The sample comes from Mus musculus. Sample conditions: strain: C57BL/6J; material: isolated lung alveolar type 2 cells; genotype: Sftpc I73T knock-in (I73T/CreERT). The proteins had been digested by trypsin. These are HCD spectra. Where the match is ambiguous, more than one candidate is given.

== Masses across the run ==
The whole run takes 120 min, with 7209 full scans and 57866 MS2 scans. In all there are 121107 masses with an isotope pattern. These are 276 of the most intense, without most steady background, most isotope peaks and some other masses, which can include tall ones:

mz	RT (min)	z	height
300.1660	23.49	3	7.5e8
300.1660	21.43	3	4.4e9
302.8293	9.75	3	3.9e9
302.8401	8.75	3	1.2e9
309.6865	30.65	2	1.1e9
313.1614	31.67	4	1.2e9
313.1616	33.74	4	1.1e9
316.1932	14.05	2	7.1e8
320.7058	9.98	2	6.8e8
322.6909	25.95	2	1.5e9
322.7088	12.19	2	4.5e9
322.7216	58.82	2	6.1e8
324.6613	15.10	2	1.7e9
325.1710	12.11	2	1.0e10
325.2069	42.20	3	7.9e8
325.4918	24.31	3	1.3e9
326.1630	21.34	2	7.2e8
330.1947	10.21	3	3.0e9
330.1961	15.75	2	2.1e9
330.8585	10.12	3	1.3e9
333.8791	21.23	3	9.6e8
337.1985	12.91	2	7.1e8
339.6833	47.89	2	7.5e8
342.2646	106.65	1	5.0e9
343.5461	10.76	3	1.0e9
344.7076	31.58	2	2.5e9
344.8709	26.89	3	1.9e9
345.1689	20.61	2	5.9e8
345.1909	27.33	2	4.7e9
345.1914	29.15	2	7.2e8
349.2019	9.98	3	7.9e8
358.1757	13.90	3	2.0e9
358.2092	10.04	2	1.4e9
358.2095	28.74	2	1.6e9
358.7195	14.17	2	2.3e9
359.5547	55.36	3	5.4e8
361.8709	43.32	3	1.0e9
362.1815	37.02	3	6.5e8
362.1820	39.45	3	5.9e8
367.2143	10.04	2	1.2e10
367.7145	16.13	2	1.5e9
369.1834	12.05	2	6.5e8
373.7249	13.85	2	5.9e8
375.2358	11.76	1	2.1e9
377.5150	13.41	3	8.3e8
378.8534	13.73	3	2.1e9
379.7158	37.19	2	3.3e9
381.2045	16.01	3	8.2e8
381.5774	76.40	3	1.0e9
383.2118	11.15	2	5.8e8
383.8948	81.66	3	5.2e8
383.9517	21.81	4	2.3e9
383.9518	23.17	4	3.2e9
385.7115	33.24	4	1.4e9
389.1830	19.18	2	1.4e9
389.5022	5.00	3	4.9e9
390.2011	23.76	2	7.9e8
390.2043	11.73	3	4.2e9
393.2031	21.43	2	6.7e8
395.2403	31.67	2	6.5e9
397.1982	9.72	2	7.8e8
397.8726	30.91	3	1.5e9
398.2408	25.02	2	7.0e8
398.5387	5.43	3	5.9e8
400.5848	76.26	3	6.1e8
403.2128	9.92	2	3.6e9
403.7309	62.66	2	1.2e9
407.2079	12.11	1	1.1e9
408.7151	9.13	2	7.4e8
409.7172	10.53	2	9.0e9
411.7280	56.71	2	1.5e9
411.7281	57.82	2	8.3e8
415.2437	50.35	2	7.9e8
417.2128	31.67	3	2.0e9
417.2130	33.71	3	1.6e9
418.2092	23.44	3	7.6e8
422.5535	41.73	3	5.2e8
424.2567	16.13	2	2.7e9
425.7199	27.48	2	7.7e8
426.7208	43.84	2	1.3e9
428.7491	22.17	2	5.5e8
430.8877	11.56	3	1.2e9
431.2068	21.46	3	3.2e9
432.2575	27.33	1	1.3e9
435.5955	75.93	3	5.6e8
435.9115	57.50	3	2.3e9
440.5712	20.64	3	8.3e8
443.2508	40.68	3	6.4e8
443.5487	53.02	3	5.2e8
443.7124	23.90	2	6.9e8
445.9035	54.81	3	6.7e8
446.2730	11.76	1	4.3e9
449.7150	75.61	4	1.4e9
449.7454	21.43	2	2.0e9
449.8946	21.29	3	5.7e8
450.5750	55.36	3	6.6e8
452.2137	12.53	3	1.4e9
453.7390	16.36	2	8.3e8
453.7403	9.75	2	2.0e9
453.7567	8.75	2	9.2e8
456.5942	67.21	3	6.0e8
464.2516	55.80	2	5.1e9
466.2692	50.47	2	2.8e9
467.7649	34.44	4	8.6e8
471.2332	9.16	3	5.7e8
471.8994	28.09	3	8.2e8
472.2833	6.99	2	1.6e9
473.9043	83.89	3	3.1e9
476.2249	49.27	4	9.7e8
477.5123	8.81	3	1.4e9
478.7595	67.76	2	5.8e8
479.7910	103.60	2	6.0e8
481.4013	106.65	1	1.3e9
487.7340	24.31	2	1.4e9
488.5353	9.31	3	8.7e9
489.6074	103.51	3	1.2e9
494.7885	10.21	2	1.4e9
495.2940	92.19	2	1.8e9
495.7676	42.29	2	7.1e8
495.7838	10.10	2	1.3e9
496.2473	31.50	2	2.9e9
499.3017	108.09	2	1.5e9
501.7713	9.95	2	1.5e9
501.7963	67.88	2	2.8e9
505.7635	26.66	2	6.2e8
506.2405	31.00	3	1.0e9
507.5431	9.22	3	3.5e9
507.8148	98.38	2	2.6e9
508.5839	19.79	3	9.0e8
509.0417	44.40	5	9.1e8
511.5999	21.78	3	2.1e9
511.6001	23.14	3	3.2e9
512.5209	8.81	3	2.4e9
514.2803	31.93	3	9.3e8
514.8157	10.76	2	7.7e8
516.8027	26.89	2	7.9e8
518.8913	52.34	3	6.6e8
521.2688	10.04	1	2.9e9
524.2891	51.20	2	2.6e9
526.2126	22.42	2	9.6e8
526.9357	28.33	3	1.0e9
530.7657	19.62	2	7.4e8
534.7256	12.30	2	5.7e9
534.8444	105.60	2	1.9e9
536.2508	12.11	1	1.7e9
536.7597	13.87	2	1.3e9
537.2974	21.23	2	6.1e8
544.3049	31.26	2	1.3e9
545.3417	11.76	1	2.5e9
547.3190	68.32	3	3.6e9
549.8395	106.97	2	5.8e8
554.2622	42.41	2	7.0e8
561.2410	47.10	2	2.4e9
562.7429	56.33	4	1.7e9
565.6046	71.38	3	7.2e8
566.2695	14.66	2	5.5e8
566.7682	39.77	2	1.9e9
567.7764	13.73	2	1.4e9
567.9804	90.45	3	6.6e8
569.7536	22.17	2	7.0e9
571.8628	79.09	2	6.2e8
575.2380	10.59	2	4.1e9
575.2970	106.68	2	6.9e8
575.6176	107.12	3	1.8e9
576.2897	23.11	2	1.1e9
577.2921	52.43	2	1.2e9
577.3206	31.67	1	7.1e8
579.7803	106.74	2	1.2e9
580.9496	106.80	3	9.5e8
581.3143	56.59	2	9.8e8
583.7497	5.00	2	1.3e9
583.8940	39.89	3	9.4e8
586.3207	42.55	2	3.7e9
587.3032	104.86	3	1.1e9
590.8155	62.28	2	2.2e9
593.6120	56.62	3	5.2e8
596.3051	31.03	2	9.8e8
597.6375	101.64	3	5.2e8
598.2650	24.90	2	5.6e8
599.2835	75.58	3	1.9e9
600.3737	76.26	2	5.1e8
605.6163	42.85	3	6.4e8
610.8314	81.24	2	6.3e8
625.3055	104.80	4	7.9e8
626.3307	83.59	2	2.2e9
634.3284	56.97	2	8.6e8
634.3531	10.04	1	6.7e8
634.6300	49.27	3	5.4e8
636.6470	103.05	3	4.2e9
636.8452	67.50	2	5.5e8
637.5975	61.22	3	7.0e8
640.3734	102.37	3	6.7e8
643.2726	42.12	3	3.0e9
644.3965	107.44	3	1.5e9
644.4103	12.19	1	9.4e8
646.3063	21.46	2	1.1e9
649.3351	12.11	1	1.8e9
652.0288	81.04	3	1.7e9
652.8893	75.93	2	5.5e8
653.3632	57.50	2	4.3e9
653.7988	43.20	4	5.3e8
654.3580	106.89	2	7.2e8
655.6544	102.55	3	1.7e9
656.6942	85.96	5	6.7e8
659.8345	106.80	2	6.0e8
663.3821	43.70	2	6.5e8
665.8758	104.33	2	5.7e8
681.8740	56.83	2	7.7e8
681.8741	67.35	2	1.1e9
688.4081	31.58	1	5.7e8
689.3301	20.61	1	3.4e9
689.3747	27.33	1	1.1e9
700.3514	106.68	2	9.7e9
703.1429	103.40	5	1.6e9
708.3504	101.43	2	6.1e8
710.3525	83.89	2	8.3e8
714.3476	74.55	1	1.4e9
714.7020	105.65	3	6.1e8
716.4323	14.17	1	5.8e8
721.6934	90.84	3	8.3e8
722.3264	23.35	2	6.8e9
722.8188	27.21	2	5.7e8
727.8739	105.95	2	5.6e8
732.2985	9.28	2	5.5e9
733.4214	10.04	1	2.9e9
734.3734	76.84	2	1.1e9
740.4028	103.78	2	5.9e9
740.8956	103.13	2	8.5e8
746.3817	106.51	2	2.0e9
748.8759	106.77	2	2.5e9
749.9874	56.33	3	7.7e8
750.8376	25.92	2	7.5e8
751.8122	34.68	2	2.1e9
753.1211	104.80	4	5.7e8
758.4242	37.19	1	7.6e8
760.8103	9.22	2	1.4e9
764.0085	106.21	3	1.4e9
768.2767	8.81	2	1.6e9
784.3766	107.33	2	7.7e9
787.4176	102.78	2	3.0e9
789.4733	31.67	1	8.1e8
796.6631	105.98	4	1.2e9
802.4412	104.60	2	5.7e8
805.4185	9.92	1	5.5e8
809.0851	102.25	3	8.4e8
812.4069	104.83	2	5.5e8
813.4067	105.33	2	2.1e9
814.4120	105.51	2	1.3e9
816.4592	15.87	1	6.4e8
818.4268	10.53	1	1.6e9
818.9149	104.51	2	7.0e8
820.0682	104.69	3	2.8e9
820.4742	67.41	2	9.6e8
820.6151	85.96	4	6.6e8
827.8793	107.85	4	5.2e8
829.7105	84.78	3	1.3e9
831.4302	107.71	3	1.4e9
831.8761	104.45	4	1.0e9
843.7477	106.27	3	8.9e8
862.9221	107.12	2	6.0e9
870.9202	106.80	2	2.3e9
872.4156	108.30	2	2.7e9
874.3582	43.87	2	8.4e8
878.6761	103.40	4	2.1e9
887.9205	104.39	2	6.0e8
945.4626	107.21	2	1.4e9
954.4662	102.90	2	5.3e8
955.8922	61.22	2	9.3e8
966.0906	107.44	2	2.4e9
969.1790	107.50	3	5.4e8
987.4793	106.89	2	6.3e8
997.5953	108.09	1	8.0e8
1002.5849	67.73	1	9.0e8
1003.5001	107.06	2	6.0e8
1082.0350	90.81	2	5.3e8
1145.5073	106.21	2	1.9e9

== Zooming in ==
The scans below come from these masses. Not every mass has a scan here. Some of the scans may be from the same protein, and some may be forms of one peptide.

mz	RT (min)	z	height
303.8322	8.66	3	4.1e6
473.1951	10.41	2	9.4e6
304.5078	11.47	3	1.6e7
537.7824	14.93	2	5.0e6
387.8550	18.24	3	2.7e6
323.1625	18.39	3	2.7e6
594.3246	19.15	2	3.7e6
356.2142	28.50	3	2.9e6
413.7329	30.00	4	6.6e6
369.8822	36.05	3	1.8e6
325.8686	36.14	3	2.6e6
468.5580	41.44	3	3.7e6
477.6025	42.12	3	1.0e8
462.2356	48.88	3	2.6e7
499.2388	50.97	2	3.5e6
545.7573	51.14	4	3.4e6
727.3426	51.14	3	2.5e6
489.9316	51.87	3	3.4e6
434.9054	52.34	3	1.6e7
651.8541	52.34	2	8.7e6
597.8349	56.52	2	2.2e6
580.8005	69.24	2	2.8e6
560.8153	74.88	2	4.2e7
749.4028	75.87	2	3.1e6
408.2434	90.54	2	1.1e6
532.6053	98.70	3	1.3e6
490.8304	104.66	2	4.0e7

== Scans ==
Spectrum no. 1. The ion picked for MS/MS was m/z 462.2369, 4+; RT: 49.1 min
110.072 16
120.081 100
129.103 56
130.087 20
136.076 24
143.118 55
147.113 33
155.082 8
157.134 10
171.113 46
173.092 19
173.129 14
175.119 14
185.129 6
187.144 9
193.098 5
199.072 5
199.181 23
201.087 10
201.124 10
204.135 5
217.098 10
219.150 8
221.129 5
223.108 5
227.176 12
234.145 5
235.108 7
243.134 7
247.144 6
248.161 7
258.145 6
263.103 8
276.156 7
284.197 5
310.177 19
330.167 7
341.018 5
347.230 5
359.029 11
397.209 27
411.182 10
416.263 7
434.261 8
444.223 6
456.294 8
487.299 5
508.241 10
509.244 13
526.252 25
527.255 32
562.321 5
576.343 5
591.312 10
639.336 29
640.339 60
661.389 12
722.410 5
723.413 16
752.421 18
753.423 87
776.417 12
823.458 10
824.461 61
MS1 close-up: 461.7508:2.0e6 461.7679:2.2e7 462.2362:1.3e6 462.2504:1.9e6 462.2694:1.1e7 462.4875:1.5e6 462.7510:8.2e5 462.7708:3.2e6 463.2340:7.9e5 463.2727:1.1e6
Putative peptide: C(cam)LHPLASETFVSK(cam)DGK [0.35]
Source protein: Four and a half LIM domains protein 1 (Fhl1, P97447), if the peptide is right
Annotated peaks:
mz,ion
147.113,y(1)
204.135,y(2)
591.312,y(5)
411.182,b(3)
129.103,y(1)-H2O
130.087,y(1)-NH3
110.072,imm(H)
120.081,imm(F)

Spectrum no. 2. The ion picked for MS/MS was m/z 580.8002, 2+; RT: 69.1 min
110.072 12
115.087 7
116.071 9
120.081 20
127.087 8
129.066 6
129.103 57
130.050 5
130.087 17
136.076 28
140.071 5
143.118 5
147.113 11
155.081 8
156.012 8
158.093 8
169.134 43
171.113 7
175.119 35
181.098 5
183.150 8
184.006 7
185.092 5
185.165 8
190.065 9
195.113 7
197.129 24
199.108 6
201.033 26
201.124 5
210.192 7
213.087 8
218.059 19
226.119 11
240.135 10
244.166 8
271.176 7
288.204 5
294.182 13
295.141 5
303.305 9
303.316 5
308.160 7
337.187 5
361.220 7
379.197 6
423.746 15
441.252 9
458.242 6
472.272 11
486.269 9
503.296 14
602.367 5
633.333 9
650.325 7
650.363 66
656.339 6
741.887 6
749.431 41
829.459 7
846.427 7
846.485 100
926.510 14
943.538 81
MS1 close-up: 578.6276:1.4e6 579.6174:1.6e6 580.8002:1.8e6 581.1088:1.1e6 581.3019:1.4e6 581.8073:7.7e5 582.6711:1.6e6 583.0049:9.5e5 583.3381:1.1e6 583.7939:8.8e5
Putative peptide: GC(cam)PPVFNTLR [0.99]
Source protein: N-alpha-acetyltransferase 15, NatA auxiliary subunit (Naa15, Q80UM3)
Annotated peaks:
mz,ion
175.119,y(1)
288.204,y(2)
503.296,y(4)
650.363,y(5)
749.431,y(6)
846.485,y(7)
423.746,y(7) 2+
943.538,y(8)
472.272,y(8) 2+
218.059,b(2)
158.093,y(1)-NH3
271.176,y(2)-NH3
486.269,y(4)-NH3
633.333,y(5)-NH3
829.459,y(7)-NH3
926.510,y(8)-NH3
190.065,a(2)
169.134,int PV-CO
195.113,int PP
197.129,int PV
294.182,int PPV
441.252,int PPVF
458.242,int PVFN
656.339,int PPVFNT
120.081,imm(F)

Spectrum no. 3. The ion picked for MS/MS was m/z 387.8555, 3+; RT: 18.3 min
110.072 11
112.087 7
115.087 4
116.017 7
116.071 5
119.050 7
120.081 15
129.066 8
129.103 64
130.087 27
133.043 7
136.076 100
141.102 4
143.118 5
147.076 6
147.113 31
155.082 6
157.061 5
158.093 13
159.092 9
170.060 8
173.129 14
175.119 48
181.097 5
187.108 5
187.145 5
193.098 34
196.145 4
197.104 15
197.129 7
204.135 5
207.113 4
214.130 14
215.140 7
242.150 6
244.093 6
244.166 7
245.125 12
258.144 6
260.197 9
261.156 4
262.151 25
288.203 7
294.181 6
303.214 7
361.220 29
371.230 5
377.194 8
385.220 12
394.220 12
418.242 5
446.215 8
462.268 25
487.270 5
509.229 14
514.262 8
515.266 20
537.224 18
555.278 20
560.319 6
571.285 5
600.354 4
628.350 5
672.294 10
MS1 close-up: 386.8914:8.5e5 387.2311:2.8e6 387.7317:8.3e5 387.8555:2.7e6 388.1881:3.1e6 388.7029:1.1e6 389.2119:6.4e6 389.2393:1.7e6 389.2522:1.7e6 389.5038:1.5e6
Putative peptide: GRYC(cam)YTVSR [0.99]
Source protein: Regulator of microtubule dynamics protein 2 (Rmdn2, Q8BSE0)
Annotated peaks:
mz,ion
175.119,y(1)
262.151,y(2)
361.220,y(3)
462.268,y(4)
214.130,b(2)
377.194,b(3)
537.224,b(4)
158.093,y(1)-NH3
245.125,y(2)-NH3
197.104,b(2)-NH3
509.229,a(4)
112.087,imm(R-NH3)
133.043,imm(C(cam))
136.076,imm(Y)

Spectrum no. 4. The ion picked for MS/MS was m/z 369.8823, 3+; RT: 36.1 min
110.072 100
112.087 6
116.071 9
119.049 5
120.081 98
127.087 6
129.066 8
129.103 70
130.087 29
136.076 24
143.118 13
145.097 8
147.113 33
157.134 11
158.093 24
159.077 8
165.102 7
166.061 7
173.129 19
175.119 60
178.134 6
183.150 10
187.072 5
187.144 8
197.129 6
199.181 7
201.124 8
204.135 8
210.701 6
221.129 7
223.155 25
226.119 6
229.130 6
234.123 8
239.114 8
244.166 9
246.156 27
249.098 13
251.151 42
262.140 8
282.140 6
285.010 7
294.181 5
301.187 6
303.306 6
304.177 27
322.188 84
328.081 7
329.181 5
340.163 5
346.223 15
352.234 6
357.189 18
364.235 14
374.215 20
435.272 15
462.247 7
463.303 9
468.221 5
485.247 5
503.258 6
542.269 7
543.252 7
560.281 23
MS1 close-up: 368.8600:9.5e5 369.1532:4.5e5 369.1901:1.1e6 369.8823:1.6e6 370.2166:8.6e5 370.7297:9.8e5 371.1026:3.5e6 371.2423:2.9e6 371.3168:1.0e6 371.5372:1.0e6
Putative peptide: AIHIIGEQAR [0.99]
Source protein: Isoform 3 of Sperm-associated antigen 16 protein (Spag16, Q8K450-3) (or a close relative)
Annotated peaks:
mz,ion
175.119,y(1)
246.156,y(2)
374.215,y(3)
503.258,y(4)
560.281,y(5)
322.188,b(3)
435.272,b(4)
158.093,y(1)-NH3
229.130,y(2)-NH3
357.189,y(3)-NH3
485.247,y(4)-H2O
542.269,y(5)-H2O
543.252,y(5)-NH3
304.177,b(3)-H2O
157.134,a(2)
159.077,int GE-CO
187.072,int GE
223.155,int IH-CO
251.151,int IH
364.235,int IHI
110.072,imm(H)
112.087,imm(R-NH3)

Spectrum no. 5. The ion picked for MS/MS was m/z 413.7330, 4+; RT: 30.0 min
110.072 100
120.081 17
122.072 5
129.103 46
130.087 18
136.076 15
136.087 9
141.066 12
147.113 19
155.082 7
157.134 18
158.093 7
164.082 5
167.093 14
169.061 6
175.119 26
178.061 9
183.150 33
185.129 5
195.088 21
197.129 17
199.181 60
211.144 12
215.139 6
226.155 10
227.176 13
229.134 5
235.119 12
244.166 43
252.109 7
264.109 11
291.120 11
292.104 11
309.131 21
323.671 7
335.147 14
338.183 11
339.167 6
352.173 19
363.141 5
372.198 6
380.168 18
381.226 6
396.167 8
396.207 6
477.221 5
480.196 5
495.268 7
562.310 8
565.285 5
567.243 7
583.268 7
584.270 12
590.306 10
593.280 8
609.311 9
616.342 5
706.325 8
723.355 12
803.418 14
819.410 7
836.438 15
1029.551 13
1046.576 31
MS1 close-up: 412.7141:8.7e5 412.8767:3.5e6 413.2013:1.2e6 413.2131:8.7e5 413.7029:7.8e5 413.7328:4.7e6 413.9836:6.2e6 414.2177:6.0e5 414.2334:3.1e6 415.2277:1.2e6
Putative peptide: LLANGHPILNNNHPK [0.99]
Source protein: Ceramide synthase 2 (Cers2, Q924Z4)
Annotated peaks:
mz,ion
147.113,y(1)
244.166,y(2)
381.226,y(3)
495.268,y(4)
609.311,y(5)
723.355,y(6)
836.438,y(7)
1046.576,y(9)
227.176,b(2)
129.103,y(1)-H2O
130.087,y(1)-NH3
226.155,y(2)-H2O
706.325,y(6)-NH3
819.410,y(7)-NH3
1029.551,y(9)-NH3
199.181,a(2)
309.131,int NGH
380.168,int ANGH
480.196,int NNNH
110.072,imm(H)

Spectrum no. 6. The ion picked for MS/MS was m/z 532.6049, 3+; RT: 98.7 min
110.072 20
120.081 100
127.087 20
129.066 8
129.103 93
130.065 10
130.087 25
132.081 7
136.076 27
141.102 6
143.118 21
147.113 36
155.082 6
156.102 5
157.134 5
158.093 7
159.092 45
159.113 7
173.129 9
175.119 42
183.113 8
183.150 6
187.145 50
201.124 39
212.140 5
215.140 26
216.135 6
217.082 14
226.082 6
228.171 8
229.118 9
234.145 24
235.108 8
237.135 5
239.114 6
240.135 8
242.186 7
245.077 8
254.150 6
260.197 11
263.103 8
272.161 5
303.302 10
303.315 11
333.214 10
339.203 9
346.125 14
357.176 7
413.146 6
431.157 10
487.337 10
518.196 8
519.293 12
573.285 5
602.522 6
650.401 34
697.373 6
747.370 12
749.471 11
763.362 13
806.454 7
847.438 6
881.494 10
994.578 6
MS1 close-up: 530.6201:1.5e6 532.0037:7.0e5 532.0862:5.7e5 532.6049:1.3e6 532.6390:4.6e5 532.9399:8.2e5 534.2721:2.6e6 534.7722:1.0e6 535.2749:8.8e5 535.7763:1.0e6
Putative peptide: VKSEELFDEWVSK [0.99]
Source protein: Oxysterol-binding protein-related protein 3 (Osbpl3, Q9DBS9)
Annotated peaks:
mz,ion
147.113,y(1)
234.145,y(2)
333.214,y(3)
519.293,y(4)
763.362,y(6)
228.171,b(2)
573.285,b(5)
129.103,y(1)-H2O
130.087,y(1)-NH3
216.135,y(2)-H2O
346.125,int SEE
413.146,int DEW-H2O
431.157,int DEW
120.081,imm(F)
159.092,imm(W)

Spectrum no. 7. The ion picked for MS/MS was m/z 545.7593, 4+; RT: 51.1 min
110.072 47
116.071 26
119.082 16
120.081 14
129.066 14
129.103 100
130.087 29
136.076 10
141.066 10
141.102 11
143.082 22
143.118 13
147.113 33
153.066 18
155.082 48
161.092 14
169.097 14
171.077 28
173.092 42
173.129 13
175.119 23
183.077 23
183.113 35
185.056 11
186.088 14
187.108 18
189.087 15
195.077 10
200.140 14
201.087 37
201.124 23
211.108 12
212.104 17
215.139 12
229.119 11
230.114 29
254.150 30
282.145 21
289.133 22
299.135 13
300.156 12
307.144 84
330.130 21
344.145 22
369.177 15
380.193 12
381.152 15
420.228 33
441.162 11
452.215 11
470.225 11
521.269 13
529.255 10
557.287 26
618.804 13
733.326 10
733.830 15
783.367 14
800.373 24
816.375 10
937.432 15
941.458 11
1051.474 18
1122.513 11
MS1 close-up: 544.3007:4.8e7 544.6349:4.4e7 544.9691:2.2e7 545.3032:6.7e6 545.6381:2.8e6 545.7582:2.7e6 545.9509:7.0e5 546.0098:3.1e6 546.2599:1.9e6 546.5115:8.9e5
Putative peptide: EAVSTQVDDLANHNEHLC(cam)K [0.99]
Source protein: Testis specific 10 (Tsga10, A0A668KLF4)
Annotated peaks:
mz,ion
147.113,y(1)
307.144,y(2)
420.228,y(3)
557.287,y(4)
800.373,y(6)
937.432,y(7)
1051.474,y(8)
1122.513,y(9)
733.326,y(12) 2+
201.087,b(2)
300.156,b(3)
129.103,y(1)-H2O
130.087,y(1)-NH3
289.133,y(2)-H2O
183.077,b(2)-H2O
282.145,b(3)-H2O
369.177,b(4)-H2O
470.225,b(5)-H2O
173.092,a(2)
330.130,int VDD
344.145,int DDL
380.193,int EHL
381.152,int HNE
110.072,imm(H)
733.830,y(12) 2+ isotope

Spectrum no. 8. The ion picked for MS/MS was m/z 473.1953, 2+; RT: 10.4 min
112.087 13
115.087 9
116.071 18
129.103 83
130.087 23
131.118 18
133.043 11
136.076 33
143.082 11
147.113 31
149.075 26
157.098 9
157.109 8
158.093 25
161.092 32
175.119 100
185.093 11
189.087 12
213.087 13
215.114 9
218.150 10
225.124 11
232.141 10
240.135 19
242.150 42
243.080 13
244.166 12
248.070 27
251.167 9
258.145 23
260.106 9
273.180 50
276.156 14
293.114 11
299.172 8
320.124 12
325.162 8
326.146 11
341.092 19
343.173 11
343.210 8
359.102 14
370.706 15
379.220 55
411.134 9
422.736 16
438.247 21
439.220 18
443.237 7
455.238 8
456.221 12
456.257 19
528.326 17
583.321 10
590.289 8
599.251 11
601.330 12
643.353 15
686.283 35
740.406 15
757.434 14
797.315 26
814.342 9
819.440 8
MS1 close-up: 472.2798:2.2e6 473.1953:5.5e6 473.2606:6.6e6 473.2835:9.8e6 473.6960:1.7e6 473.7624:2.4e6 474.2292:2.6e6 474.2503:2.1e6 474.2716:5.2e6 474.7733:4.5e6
Putative peptide: MQSC(cam)YEK [0.99]
Source protein: Protein Niban 2 (Niban2, Q8R1F1)
Annotated peaks:
mz,ion
147.113,y(1)
276.156,y(2)
439.220,y(3)
599.251,y(4)
686.283,y(5)
814.342,y(6)
260.106,b(2)
129.103,y(1)-H2O
130.087,y(1)-NH3
258.145,y(2)-H2O
797.315,y(6)-NH3
243.080,b(2)-NH3
411.134,int SC(cam)Y
133.043,imm(C(cam))
136.076,imm(Y)

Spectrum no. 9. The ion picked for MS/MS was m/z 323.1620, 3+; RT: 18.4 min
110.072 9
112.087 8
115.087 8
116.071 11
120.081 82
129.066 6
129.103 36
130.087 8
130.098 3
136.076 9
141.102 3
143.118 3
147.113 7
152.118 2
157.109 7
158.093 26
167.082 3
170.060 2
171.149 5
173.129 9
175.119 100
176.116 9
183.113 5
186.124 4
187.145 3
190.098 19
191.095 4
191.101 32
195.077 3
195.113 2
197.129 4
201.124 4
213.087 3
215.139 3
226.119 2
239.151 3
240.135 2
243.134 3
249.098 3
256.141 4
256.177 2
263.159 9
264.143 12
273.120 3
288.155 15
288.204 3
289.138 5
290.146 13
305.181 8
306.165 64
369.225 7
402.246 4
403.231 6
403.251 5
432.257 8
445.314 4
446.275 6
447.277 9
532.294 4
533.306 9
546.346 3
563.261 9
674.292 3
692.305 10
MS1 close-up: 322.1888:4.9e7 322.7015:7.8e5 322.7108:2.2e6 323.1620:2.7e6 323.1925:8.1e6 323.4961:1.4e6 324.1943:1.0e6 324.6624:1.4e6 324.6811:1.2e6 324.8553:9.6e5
Putative peptide: FKEC(cam)LDR [0.98]
Source protein: N-alpha-acetyltransferase 15, NatA auxiliary subunit (Naa15, Q80UM3)
Annotated peaks:
mz,ion
175.119,y(1)
290.146,y(2)
403.231,y(3)
563.261,y(4)
692.305,y(5)
157.109,y(1)-H2O
158.093,y(1)-NH3
273.120,y(2)-NH3
674.292,y(5)-H2O
112.087,imm(R-NH3)
120.081,imm(F)

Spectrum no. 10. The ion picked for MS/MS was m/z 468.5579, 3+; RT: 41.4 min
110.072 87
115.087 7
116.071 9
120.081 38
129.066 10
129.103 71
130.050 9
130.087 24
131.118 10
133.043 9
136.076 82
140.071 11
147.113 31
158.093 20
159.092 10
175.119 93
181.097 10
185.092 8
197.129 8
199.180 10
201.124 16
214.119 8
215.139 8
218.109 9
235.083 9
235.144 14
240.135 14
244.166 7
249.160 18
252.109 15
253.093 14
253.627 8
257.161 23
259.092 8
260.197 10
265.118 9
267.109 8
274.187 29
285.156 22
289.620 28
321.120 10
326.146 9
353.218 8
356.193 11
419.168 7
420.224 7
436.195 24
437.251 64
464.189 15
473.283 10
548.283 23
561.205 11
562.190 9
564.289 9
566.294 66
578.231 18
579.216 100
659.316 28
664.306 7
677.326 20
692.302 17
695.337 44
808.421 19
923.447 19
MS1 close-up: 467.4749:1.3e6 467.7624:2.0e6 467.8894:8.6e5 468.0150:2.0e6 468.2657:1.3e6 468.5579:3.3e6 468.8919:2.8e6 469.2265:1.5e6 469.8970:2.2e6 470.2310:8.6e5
Putative peptide: QTNHDLEEYVR [0.99]
Source protein: Testis specific 10 (Tsga10, A0A668KLF4)
Annotated peaks:
mz,ion
175.119,y(1)
274.187,y(2)
437.251,y(3)
566.294,y(4)
695.337,y(5)
808.421,y(6)
923.447,y(7)
158.093,y(1)-NH3
257.161,y(2)-NH3
420.224,y(3)-NH3
548.283,y(4)-H2O
677.326,y(5)-H2O
326.146,b(3)-H2O
464.189,b(4)-NH3
578.231,b(5)-H2O
579.216,b(5)-NH3
289.620,b(5)-H2O 2+
692.302,b(6)-NH3
252.109,int NH
253.093,int HD
259.092,int EE
110.072,imm(H)
136.076,imm(Y)

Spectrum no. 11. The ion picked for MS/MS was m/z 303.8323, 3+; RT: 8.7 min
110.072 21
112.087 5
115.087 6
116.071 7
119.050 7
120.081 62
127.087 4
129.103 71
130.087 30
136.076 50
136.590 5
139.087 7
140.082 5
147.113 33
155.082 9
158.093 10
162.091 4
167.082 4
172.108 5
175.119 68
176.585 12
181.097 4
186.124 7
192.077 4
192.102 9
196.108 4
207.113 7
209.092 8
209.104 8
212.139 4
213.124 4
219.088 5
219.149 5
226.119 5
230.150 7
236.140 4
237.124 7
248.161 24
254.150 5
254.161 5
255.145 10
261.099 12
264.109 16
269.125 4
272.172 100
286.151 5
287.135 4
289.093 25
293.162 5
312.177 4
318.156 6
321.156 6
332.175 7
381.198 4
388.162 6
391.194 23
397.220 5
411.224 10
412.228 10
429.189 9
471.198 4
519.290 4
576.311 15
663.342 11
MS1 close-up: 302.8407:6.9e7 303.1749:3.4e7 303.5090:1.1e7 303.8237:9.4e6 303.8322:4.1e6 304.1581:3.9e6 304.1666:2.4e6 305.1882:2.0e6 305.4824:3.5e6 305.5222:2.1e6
Putative peptide: VFSGKSER [0.99]
Source protein: Heterogeneous nuclear ribonucleoprotein L (Hnrnpl, Q8R081)
Annotated peaks:
mz,ion
175.119,y(1)
576.311,y(5)
663.342,y(6)
332.175,y(6) 2+
391.194,b(4)
519.290,b(5)
158.093,y(1)-NH3
286.151,y(2)-H2O
287.135,y(2)-NH3
219.149,a(2)
112.087,imm(R-NH3)
120.081,imm(F)

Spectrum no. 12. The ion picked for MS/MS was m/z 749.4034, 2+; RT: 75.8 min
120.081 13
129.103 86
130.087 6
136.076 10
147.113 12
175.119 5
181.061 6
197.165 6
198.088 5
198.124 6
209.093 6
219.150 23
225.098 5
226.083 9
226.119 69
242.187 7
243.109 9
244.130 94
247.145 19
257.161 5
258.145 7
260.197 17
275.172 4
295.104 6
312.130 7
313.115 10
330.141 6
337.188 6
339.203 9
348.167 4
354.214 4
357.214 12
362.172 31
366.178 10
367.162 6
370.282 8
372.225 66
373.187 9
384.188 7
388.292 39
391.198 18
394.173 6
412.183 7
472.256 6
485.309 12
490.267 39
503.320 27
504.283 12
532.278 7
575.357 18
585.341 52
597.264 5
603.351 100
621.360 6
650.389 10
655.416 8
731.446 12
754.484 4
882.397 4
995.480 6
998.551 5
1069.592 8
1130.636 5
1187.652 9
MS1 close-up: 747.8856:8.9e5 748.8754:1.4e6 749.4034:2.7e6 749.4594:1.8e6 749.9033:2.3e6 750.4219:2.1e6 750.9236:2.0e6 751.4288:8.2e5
Putative peptide: QNSVADEVGLLPQK [0.99]
Source protein: SUN domain-containing protein 2 (Sun2, Q8BJS4)
Annotated peaks:
mz,ion
147.113,y(1)
275.172,y(2)
372.225,y(3)
485.309,y(4)
655.416,y(6)
754.484,y(7)
998.551,y(9)
1069.592,y(10)
243.109,b(2)
330.141,b(3)
129.103,y(1)-H2O
130.087,y(1)-NH3
257.161,y(2)-H2O
258.145,y(2)-NH3
354.214,y(3)-H2O
225.098,b(2)-H2O
226.083,b(2)-NH3
312.130,b(3)-H2O
313.115,b(3)-NH3
412.183,b(4)-NH3
597.264,b(6)-H2O
882.397,b(9)-H2O
995.480,b(10)-H2O

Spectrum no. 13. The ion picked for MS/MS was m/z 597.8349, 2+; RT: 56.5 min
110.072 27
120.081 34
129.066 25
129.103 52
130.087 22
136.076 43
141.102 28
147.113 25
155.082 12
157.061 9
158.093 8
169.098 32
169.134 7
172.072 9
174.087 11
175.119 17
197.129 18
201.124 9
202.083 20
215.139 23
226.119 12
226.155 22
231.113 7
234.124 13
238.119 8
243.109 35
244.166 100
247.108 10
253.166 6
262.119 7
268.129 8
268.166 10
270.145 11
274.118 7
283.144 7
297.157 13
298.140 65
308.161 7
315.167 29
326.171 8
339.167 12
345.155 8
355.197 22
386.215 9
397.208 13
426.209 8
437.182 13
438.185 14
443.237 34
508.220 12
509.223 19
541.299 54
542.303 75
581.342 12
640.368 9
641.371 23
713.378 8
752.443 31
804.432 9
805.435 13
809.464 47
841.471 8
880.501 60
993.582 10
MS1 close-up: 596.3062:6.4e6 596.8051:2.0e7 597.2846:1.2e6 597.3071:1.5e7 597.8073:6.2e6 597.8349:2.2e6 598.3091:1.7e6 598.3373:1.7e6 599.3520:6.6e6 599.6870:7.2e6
Putative peptide: NSLAGPLVGPGGR [0.99]
Source protein: Dynein light chain Tctex-type 4 (Dynlt4, Q8CDY7)
Annotated peaks:
mz,ion
175.119,y(1)
386.215,y(4)
443.237,y(5)
542.303,y(6)
880.501,y(10)
993.582,y(11)
202.083,b(2)
315.167,b(3)
158.093,y(1)-NH3
426.209,y(5)-NH3
297.157,b(3)-H2O
298.140,b(3)-NH3
174.087,a(2)
226.119,int AGP
268.166,int GPL

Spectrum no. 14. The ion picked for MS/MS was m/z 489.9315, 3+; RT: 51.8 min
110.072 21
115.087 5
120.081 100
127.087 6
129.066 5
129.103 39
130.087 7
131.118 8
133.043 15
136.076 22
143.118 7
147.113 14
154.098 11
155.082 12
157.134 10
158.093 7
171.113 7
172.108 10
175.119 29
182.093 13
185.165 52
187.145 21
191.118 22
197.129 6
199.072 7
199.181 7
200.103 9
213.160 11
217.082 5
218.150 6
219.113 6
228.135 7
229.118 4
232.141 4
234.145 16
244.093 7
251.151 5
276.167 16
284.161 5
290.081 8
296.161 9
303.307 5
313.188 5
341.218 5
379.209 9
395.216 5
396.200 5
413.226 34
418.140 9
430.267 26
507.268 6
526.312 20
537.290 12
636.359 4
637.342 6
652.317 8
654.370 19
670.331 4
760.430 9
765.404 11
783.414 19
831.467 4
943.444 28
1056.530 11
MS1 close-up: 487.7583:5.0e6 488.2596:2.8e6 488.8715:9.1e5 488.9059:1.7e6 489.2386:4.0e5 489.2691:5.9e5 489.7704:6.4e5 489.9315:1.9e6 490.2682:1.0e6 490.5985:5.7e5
Putative peptide: LVQALC(cam)EQIHTR [0.99]
Source protein: Dynein light chain Tctex-type 4 (Dynlt4, Q8CDY7)
Annotated peaks:
mz,ion
175.119,y(1)
276.167,y(2)
413.226,y(3)
526.312,y(4)
654.370,y(5)
783.414,y(6)
943.444,y(7)
1056.530,y(8)
213.160,b(2)
341.218,b(3)
158.093,y(1)-NH3
395.216,y(3)-H2O
396.200,y(3)-NH3
636.359,y(5)-H2O
637.342,y(5)-NH3
765.404,y(6)-H2O
185.165,a(2)
313.188,int QAL
379.209,int QIH
418.140,int C(cam)EQ
110.072,imm(H)
133.043,imm(C(cam))

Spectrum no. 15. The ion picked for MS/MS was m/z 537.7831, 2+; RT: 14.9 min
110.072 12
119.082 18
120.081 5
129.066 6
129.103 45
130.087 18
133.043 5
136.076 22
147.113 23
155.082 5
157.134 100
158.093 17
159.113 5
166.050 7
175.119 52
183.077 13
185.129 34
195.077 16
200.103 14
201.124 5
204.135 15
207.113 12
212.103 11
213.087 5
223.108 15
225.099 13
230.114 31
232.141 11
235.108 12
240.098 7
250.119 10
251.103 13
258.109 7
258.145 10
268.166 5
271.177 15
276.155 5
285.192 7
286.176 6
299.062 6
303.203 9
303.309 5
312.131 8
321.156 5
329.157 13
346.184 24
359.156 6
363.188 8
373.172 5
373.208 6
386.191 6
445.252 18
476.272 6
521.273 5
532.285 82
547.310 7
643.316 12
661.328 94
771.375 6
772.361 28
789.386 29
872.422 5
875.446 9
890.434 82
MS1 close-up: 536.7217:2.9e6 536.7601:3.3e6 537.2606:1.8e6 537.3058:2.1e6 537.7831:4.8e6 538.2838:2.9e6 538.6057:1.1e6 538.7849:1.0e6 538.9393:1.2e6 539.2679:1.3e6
Putative peptide: AITQESVNGR [0.99]
Source protein: Keratin, type I cytoskeletal 23 (Krt23, Q99PS0) (or a close relative), a common contaminant
Annotated peaks:
mz,ion
175.119,y(1)
232.141,y(2)
346.184,y(3)
445.252,y(4)
532.285,y(5)
661.328,y(6)
789.386,y(7)
890.434,y(8)
185.129,b(2)
286.176,b(3)
158.093,y(1)-NH3
329.157,y(3)-NH3
643.316,y(6)-H2O
771.375,y(7)-H2O
772.361,y(7)-NH3
386.191,y(7)-H2O 2+
872.422,y(8)-H2O
268.166,b(3)-H2O
157.134,a(2)
212.103,int TQ-H2O
230.114,int TQ
240.098,int QE-H2O
258.109,int QE
359.156,int TQE

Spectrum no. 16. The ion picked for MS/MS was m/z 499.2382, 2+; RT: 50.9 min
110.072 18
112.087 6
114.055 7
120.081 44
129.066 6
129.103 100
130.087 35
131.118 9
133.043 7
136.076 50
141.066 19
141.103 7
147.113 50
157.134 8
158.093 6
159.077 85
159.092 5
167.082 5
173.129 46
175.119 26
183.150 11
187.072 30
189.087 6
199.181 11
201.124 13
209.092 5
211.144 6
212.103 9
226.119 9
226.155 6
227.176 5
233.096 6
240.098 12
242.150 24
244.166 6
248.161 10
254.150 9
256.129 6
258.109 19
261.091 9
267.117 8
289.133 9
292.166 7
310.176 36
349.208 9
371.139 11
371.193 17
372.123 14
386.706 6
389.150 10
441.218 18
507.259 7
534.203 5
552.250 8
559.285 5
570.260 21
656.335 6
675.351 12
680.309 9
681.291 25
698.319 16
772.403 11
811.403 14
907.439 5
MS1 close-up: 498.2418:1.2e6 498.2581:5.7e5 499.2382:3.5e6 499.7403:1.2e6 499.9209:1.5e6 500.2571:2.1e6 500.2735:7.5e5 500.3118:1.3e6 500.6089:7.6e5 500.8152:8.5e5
Putative peptide: DALQEMYK [0.99]
Source protein: 1-acyl-sn-glycerol-3-phosphate acyltransferase gamma (Agpat3, Q9D517)
Annotated peaks:
mz,ion
147.113,y(1)
310.176,y(2)
441.218,y(3)
570.260,y(4)
698.319,y(5)
811.403,y(6)
187.072,b(2)
129.103,y(1)-H2O
130.087,y(1)-NH3
292.166,y(2)-H2O
552.250,y(4)-H2O
680.309,y(5)-H2O
681.291,y(5)-NH3
159.077,a(2)
371.139,int QEM-H2O
371.193,int LQE
389.150,int QEM
136.076,imm(Y)

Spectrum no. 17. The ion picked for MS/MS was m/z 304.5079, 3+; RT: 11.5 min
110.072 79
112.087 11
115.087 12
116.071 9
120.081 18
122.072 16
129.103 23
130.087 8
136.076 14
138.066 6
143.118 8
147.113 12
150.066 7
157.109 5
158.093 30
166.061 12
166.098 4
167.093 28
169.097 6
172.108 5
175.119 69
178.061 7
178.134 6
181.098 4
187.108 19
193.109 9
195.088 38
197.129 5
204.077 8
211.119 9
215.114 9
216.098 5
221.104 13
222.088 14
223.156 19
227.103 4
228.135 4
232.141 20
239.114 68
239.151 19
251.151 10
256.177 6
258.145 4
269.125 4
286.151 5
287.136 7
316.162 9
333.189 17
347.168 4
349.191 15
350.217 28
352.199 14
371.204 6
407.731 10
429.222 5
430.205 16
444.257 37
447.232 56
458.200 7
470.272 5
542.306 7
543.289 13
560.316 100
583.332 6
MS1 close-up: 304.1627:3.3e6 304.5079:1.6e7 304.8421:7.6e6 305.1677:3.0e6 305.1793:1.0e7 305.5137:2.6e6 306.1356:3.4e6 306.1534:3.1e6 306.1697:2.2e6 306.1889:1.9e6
Putative peptide: LTHINTGR [0.99]
Source protein: Stromal cell-derived factor 2 (Sdf2, Q9DCT5)
Annotated peaks:
mz,ion
175.119,y(1)
232.141,y(2)
333.189,y(3)
447.232,y(4)
560.316,y(5)
349.191,y(6) 2+
352.199,b(3)
157.109,y(1)-H2O
158.093,y(1)-NH3
215.114,y(2)-NH3
316.162,y(3)-NH3
429.222,y(4)-H2O
430.205,y(4)-NH3
542.306,y(5)-H2O
543.289,y(5)-NH3
197.129,b(2)-H2O
211.119,int TH-CO
216.098,int NT
221.104,int TH-H2O
223.156,int HI-CO
228.135,int IN
239.114,int TH
251.151,int HI
110.072,imm(H)
112.087,imm(R-NH3)

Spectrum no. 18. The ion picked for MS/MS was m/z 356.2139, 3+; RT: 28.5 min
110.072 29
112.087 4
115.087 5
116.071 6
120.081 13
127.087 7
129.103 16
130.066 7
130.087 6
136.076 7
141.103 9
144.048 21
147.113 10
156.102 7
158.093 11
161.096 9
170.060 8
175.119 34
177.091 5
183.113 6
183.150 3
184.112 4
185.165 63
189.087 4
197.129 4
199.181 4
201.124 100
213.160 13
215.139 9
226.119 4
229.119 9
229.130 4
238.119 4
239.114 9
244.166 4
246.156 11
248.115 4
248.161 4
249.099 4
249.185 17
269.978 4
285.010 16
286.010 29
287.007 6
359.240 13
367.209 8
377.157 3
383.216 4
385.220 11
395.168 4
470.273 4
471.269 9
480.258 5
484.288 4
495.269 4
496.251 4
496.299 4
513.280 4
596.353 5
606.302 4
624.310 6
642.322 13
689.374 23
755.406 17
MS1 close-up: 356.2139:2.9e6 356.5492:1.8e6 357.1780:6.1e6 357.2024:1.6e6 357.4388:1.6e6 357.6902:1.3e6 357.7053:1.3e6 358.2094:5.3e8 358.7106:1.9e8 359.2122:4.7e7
Putative peptide: VLVLEQHTK [0.99]
Source protein: All-trans-retinol 13,14-reductase (Retsat, Q64FW2)
Annotated peaks:
mz,ion
147.113,y(1)
248.161,y(2)
385.220,y(3)
513.280,y(4)
642.322,y(5)
755.406,y(6)
484.288,y(8) 2+
213.160,b(2)
129.103,y(1)-H2O
130.087,y(1)-NH3
116.071,y(2)-NH3 2+
367.209,y(3)-H2O
495.269,y(4)-H2O
496.251,y(4)-NH3
624.310,y(5)-H2O
185.165,a(2)
377.157,int EQH-H2O
395.168,int EQH
110.072,imm(H)

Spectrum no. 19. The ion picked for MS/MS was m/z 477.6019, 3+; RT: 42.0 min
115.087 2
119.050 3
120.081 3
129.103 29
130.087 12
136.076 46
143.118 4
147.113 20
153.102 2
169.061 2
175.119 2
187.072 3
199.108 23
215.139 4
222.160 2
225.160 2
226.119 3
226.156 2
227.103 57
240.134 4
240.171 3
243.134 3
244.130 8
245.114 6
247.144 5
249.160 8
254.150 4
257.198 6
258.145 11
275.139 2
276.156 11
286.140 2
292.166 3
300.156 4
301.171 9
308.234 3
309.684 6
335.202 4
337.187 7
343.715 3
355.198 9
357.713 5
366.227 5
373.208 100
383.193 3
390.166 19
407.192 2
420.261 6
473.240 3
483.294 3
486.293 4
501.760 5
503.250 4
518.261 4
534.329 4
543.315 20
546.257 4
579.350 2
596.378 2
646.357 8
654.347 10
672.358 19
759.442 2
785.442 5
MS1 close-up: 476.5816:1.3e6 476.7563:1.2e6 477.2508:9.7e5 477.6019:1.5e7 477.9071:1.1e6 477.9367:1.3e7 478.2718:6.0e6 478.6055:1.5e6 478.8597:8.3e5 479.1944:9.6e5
Putative peptide: KKPEYLEGLPEK [0.99]
Source protein: Glutathione S-transferase Mu 2 (Gstm2, P15626)
Annotated peaks:
mz,ion
147.113,y(1)
276.156,y(2)
373.208,y(3)
486.293,y(4)
543.315,y(5)
672.358,y(6)
785.442,y(7)
257.198,b(2)
129.103,b(2) 2+
483.294,b(4)
646.357,b(5)
759.442,b(6)
130.087,y(1)-NH3
258.145,y(2)-H2O
355.198,y(3)-H2O
654.347,y(6)-H2O
240.171,b(2)-NH3
169.061,int EG-H2O
187.072,int EG
199.108,int PE-CO
215.139,int LE-CO
226.156,int KP
227.103,int PE
243.134,int LE
300.156,int LEG
390.166,int PEY
503.250,int PEYL
518.261,int KPEY
136.076,imm(Y)

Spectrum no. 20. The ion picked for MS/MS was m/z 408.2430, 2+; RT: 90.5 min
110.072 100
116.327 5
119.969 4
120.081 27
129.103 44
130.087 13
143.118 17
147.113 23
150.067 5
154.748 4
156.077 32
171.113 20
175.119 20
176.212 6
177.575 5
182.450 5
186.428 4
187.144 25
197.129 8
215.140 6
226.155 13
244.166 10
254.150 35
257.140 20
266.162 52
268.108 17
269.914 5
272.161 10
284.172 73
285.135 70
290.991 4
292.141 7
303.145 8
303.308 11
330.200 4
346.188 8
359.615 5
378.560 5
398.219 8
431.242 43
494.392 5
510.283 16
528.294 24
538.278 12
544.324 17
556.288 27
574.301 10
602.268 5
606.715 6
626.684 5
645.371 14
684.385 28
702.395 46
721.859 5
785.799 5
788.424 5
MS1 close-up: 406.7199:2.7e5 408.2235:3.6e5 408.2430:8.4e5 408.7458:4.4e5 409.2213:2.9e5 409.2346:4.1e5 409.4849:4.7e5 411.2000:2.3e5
Putative peptide: IGTIFHK [0.99]
Source protein: Serum paraoxonase/lactonase 3 (Pon3, Q62087)
Annotated peaks:
mz,ion
147.113,y(1)
284.172,y(2)
431.242,y(3)
544.324,y(4)
645.371,y(5)
702.395,y(6)
171.113,b(2)
272.161,b(3)
129.103,y(1)-H2O
130.087,y(1)-NH3
266.162,y(2)-H2O
684.385,y(6)-H2O
254.150,b(3)-H2O
143.118,a(2)
244.166,a(3)
187.144,int TI-CO
197.129,int TI-H2O
215.140,int TI
257.140,int FH-CO
285.135,int FH
398.219,int IFH
110.072,imm(H)
120.081,imm(F)

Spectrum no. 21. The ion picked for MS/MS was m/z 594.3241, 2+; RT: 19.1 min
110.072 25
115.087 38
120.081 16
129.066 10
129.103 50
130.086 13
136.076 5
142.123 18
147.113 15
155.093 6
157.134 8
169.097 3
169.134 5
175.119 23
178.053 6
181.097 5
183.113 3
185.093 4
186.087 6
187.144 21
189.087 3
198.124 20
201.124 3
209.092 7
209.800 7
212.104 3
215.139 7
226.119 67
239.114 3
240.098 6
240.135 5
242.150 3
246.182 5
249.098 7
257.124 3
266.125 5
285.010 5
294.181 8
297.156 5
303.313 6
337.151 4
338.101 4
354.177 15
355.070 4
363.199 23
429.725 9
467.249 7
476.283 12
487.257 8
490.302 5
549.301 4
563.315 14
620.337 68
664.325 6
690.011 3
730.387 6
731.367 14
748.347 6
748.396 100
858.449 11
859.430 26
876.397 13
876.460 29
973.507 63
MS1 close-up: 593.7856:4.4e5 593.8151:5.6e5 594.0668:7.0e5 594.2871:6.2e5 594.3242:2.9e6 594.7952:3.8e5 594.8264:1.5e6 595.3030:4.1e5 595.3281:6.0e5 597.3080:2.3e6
Putative peptide: ITPQQGSISTR [0.99]
Source protein: Isoform 3 of Sperm-associated antigen 16 protein (Spag16, Q8K450-3)
Annotated peaks:
mz,ion
175.119,y(1)
363.199,y(3)
476.283,y(4)
563.315,y(5)
620.337,y(6)
748.396,y(7)
876.460,y(8)
973.507,y(9)
487.257,y(9) 2+
215.139,b(2)
730.387,y(7)-H2O
731.367,y(7)-NH3
858.449,y(8)-H2O
859.430,y(8)-NH3
429.725,y(8)-H2O 2+
294.181,b(3)-H2O
187.144,a(2)
183.113,int SI-H2O
186.087,int QG
189.087,int ST
198.124,int PQ-CO
201.124,int SI
226.119,int PQ
257.124,int QQ
354.177,int PQQ

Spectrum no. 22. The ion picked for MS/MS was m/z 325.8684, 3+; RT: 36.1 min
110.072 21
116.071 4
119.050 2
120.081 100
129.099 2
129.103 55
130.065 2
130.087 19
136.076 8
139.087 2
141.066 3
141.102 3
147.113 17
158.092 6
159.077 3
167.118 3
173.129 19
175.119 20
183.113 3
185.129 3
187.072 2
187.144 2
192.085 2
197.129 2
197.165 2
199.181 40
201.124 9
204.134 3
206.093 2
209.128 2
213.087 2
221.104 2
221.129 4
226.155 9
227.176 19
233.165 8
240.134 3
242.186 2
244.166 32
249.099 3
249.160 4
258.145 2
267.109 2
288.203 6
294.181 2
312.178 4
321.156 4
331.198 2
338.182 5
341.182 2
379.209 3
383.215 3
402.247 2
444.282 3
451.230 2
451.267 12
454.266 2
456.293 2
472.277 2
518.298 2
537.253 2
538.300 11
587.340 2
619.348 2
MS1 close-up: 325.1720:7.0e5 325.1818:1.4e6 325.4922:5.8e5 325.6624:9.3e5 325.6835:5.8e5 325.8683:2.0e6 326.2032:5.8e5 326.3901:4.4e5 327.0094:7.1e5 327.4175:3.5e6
Putative peptide: FLKETIPK [0.99]
Source protein: Regulator of microtubule dynamics protein 2 (Rmdn2, Q8BSE0)
Annotated peaks:
mz,ion
147.113,y(1)
244.166,y(2)
587.340,y(5)
518.298,b(4)
619.348,b(5)
129.103,y(1)-H2O
130.087,y(1)-NH3
226.155,y(2)-H2O
233.165,a(2)
472.277,int LKET
120.081,imm(F)

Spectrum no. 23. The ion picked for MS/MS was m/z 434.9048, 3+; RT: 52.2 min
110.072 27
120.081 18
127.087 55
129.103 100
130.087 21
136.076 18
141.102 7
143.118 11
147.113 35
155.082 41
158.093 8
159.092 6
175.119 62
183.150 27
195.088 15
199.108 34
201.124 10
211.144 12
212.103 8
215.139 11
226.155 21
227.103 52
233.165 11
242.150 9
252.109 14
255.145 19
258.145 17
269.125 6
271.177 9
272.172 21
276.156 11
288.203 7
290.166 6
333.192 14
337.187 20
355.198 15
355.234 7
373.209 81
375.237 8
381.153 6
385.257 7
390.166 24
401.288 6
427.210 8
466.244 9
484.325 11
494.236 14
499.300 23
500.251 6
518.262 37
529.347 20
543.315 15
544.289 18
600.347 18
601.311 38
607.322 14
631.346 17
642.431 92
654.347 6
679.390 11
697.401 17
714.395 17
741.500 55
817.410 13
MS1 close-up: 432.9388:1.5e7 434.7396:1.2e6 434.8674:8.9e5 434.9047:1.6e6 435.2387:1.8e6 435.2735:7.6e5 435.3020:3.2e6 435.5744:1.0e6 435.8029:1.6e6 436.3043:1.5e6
Against scan 19, the neutral mass is about 128.09 Da lighter. The peaks in common include scan 19's y(1), y(2), y(3) and y(5). Moved by the same mass: that scan's b(4) to 355.198 (b(3) here), b(5) to 518.262 (b(4) here), b(6) to 631.346 (b(5) here).
Putative peptide: KPEYLEGLPEK [0.99]
Source protein: Glutathione S-transferase Mu 2 (Gstm2, P15626)
Annotated peaks:
mz,ion
147.113,y(1)
276.156,y(2)
373.209,y(3)
543.315,y(5)
226.155,b(2)
355.198,b(3)
518.262,b(4)
631.346,b(5)
817.410,b(7)
129.103,y(1)-H2O
130.087,y(1)-NH3
258.145,y(2)-H2O
654.347,y(6)-H2O
466.244,y(8)-NH3 2+
337.187,b(3)-H2O
500.251,b(4)-H2O
390.166,int PEY
136.076,imm(Y)
Probable co-eluting peptide: LEGHGLPTNLPR, 3+, precursor 435.24. Ions: y(1) 175.119, y(2) 272.172, y(3) 385.257, b(5) 494.236, y(4) 499.300, y(5) 600.347, b(6) 607.322, y(6) 697.401

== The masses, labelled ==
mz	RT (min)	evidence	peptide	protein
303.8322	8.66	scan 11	VFSGKSER	Hnrnpl
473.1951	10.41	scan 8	MQSC(cam)YEK	Niban2
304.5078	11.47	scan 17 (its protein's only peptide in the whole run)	LTHINTGR	Sdf2 (rests on one peptide)
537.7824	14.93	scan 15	AITQESVNGR	Krt23 (or a close relative), a contaminant
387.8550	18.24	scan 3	GRYC(cam)YTVSR	Rmdn2
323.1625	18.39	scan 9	FKEC(cam)LDR	Naa15
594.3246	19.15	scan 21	ITPQQGSISTR	Spag16
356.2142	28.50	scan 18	VLVLEQHTK	Retsat
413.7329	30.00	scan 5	LLANGHPILNNNHPK	Cers2
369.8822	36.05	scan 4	AIHIIGEQAR	Spag16 (or a close relative)
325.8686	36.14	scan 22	FLKETIPK	Rmdn2
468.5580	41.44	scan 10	QTNHDLEEYVR	Tsga10
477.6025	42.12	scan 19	KKPEYLEGLPEK	Gstm2
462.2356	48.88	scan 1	C(cam)LHPLASETFVSK(cam)DGK (only a guess)	Fhl1, if the peptide is right
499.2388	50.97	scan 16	DALQEMYK	Agpat3
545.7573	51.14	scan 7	EAVSTQVDDLANHNEHLC(cam)K	Tsga10
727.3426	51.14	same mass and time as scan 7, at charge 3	EAVSTQVDDLANHNEHLC(cam)K	Tsga10
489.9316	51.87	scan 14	LVQALC(cam)EQIHTR	Dynlt4
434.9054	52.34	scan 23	KPEYLEGLPEK	Gstm2
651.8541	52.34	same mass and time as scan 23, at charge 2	KPEYLEGLPEK	Gstm2
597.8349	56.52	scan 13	NSLAGPLVGPGGR	Dynlt4
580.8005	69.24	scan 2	GC(cam)PPVFNTLR	Naa15
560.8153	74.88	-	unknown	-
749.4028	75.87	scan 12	QNSVADEVGLLPQK	Sun2
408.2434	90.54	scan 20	IGTIFHK	Pon3
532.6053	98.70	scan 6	VKSEELFDEWVSK	Osbpl3
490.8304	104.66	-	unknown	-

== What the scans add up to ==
- Scans 2 and 9: 2 peptides of N-alpha-acetyltransferase 15, NatA auxiliary subunit (Naa15, Q80UM3). These scans cover residues 306-312 and 321-330 of its 865 residues.
- Scans 3 and 22: 2 peptides of Regulator of microtubule dynamics protein 2 (Rmdn2, Q8BSE0). These scans cover residues 95-102 and 310-318 of its 410 residues.
- Scans 4 and 21: 2 peptides of Isoform 3 of Sperm-associated antigen 16 protein (Spag16, Q8K450-3). These scans cover residues 73-82 and 369-379 of its 405 residues. 1 of the peptides could also come from a close relative.
- Scans 7 and 10: 2 peptides of Testis specific 10 (Tsga10, A0A668KLF4). These scans cover residues 73-83 and 90-108 of its 781 residues.
- Scans 13 and 14: 2 peptides of Dynein light chain Tctex-type 4 (Dynlt4, Q8CDY7). These scans cover residues 63-75 and 146-157 of its 219 residues.
- Scans 19 and 23: 2 peptides of Glutathione S-transferase Mu 2 (Gstm2, P15626). These scans cover residues 123-134 of its 218 residues.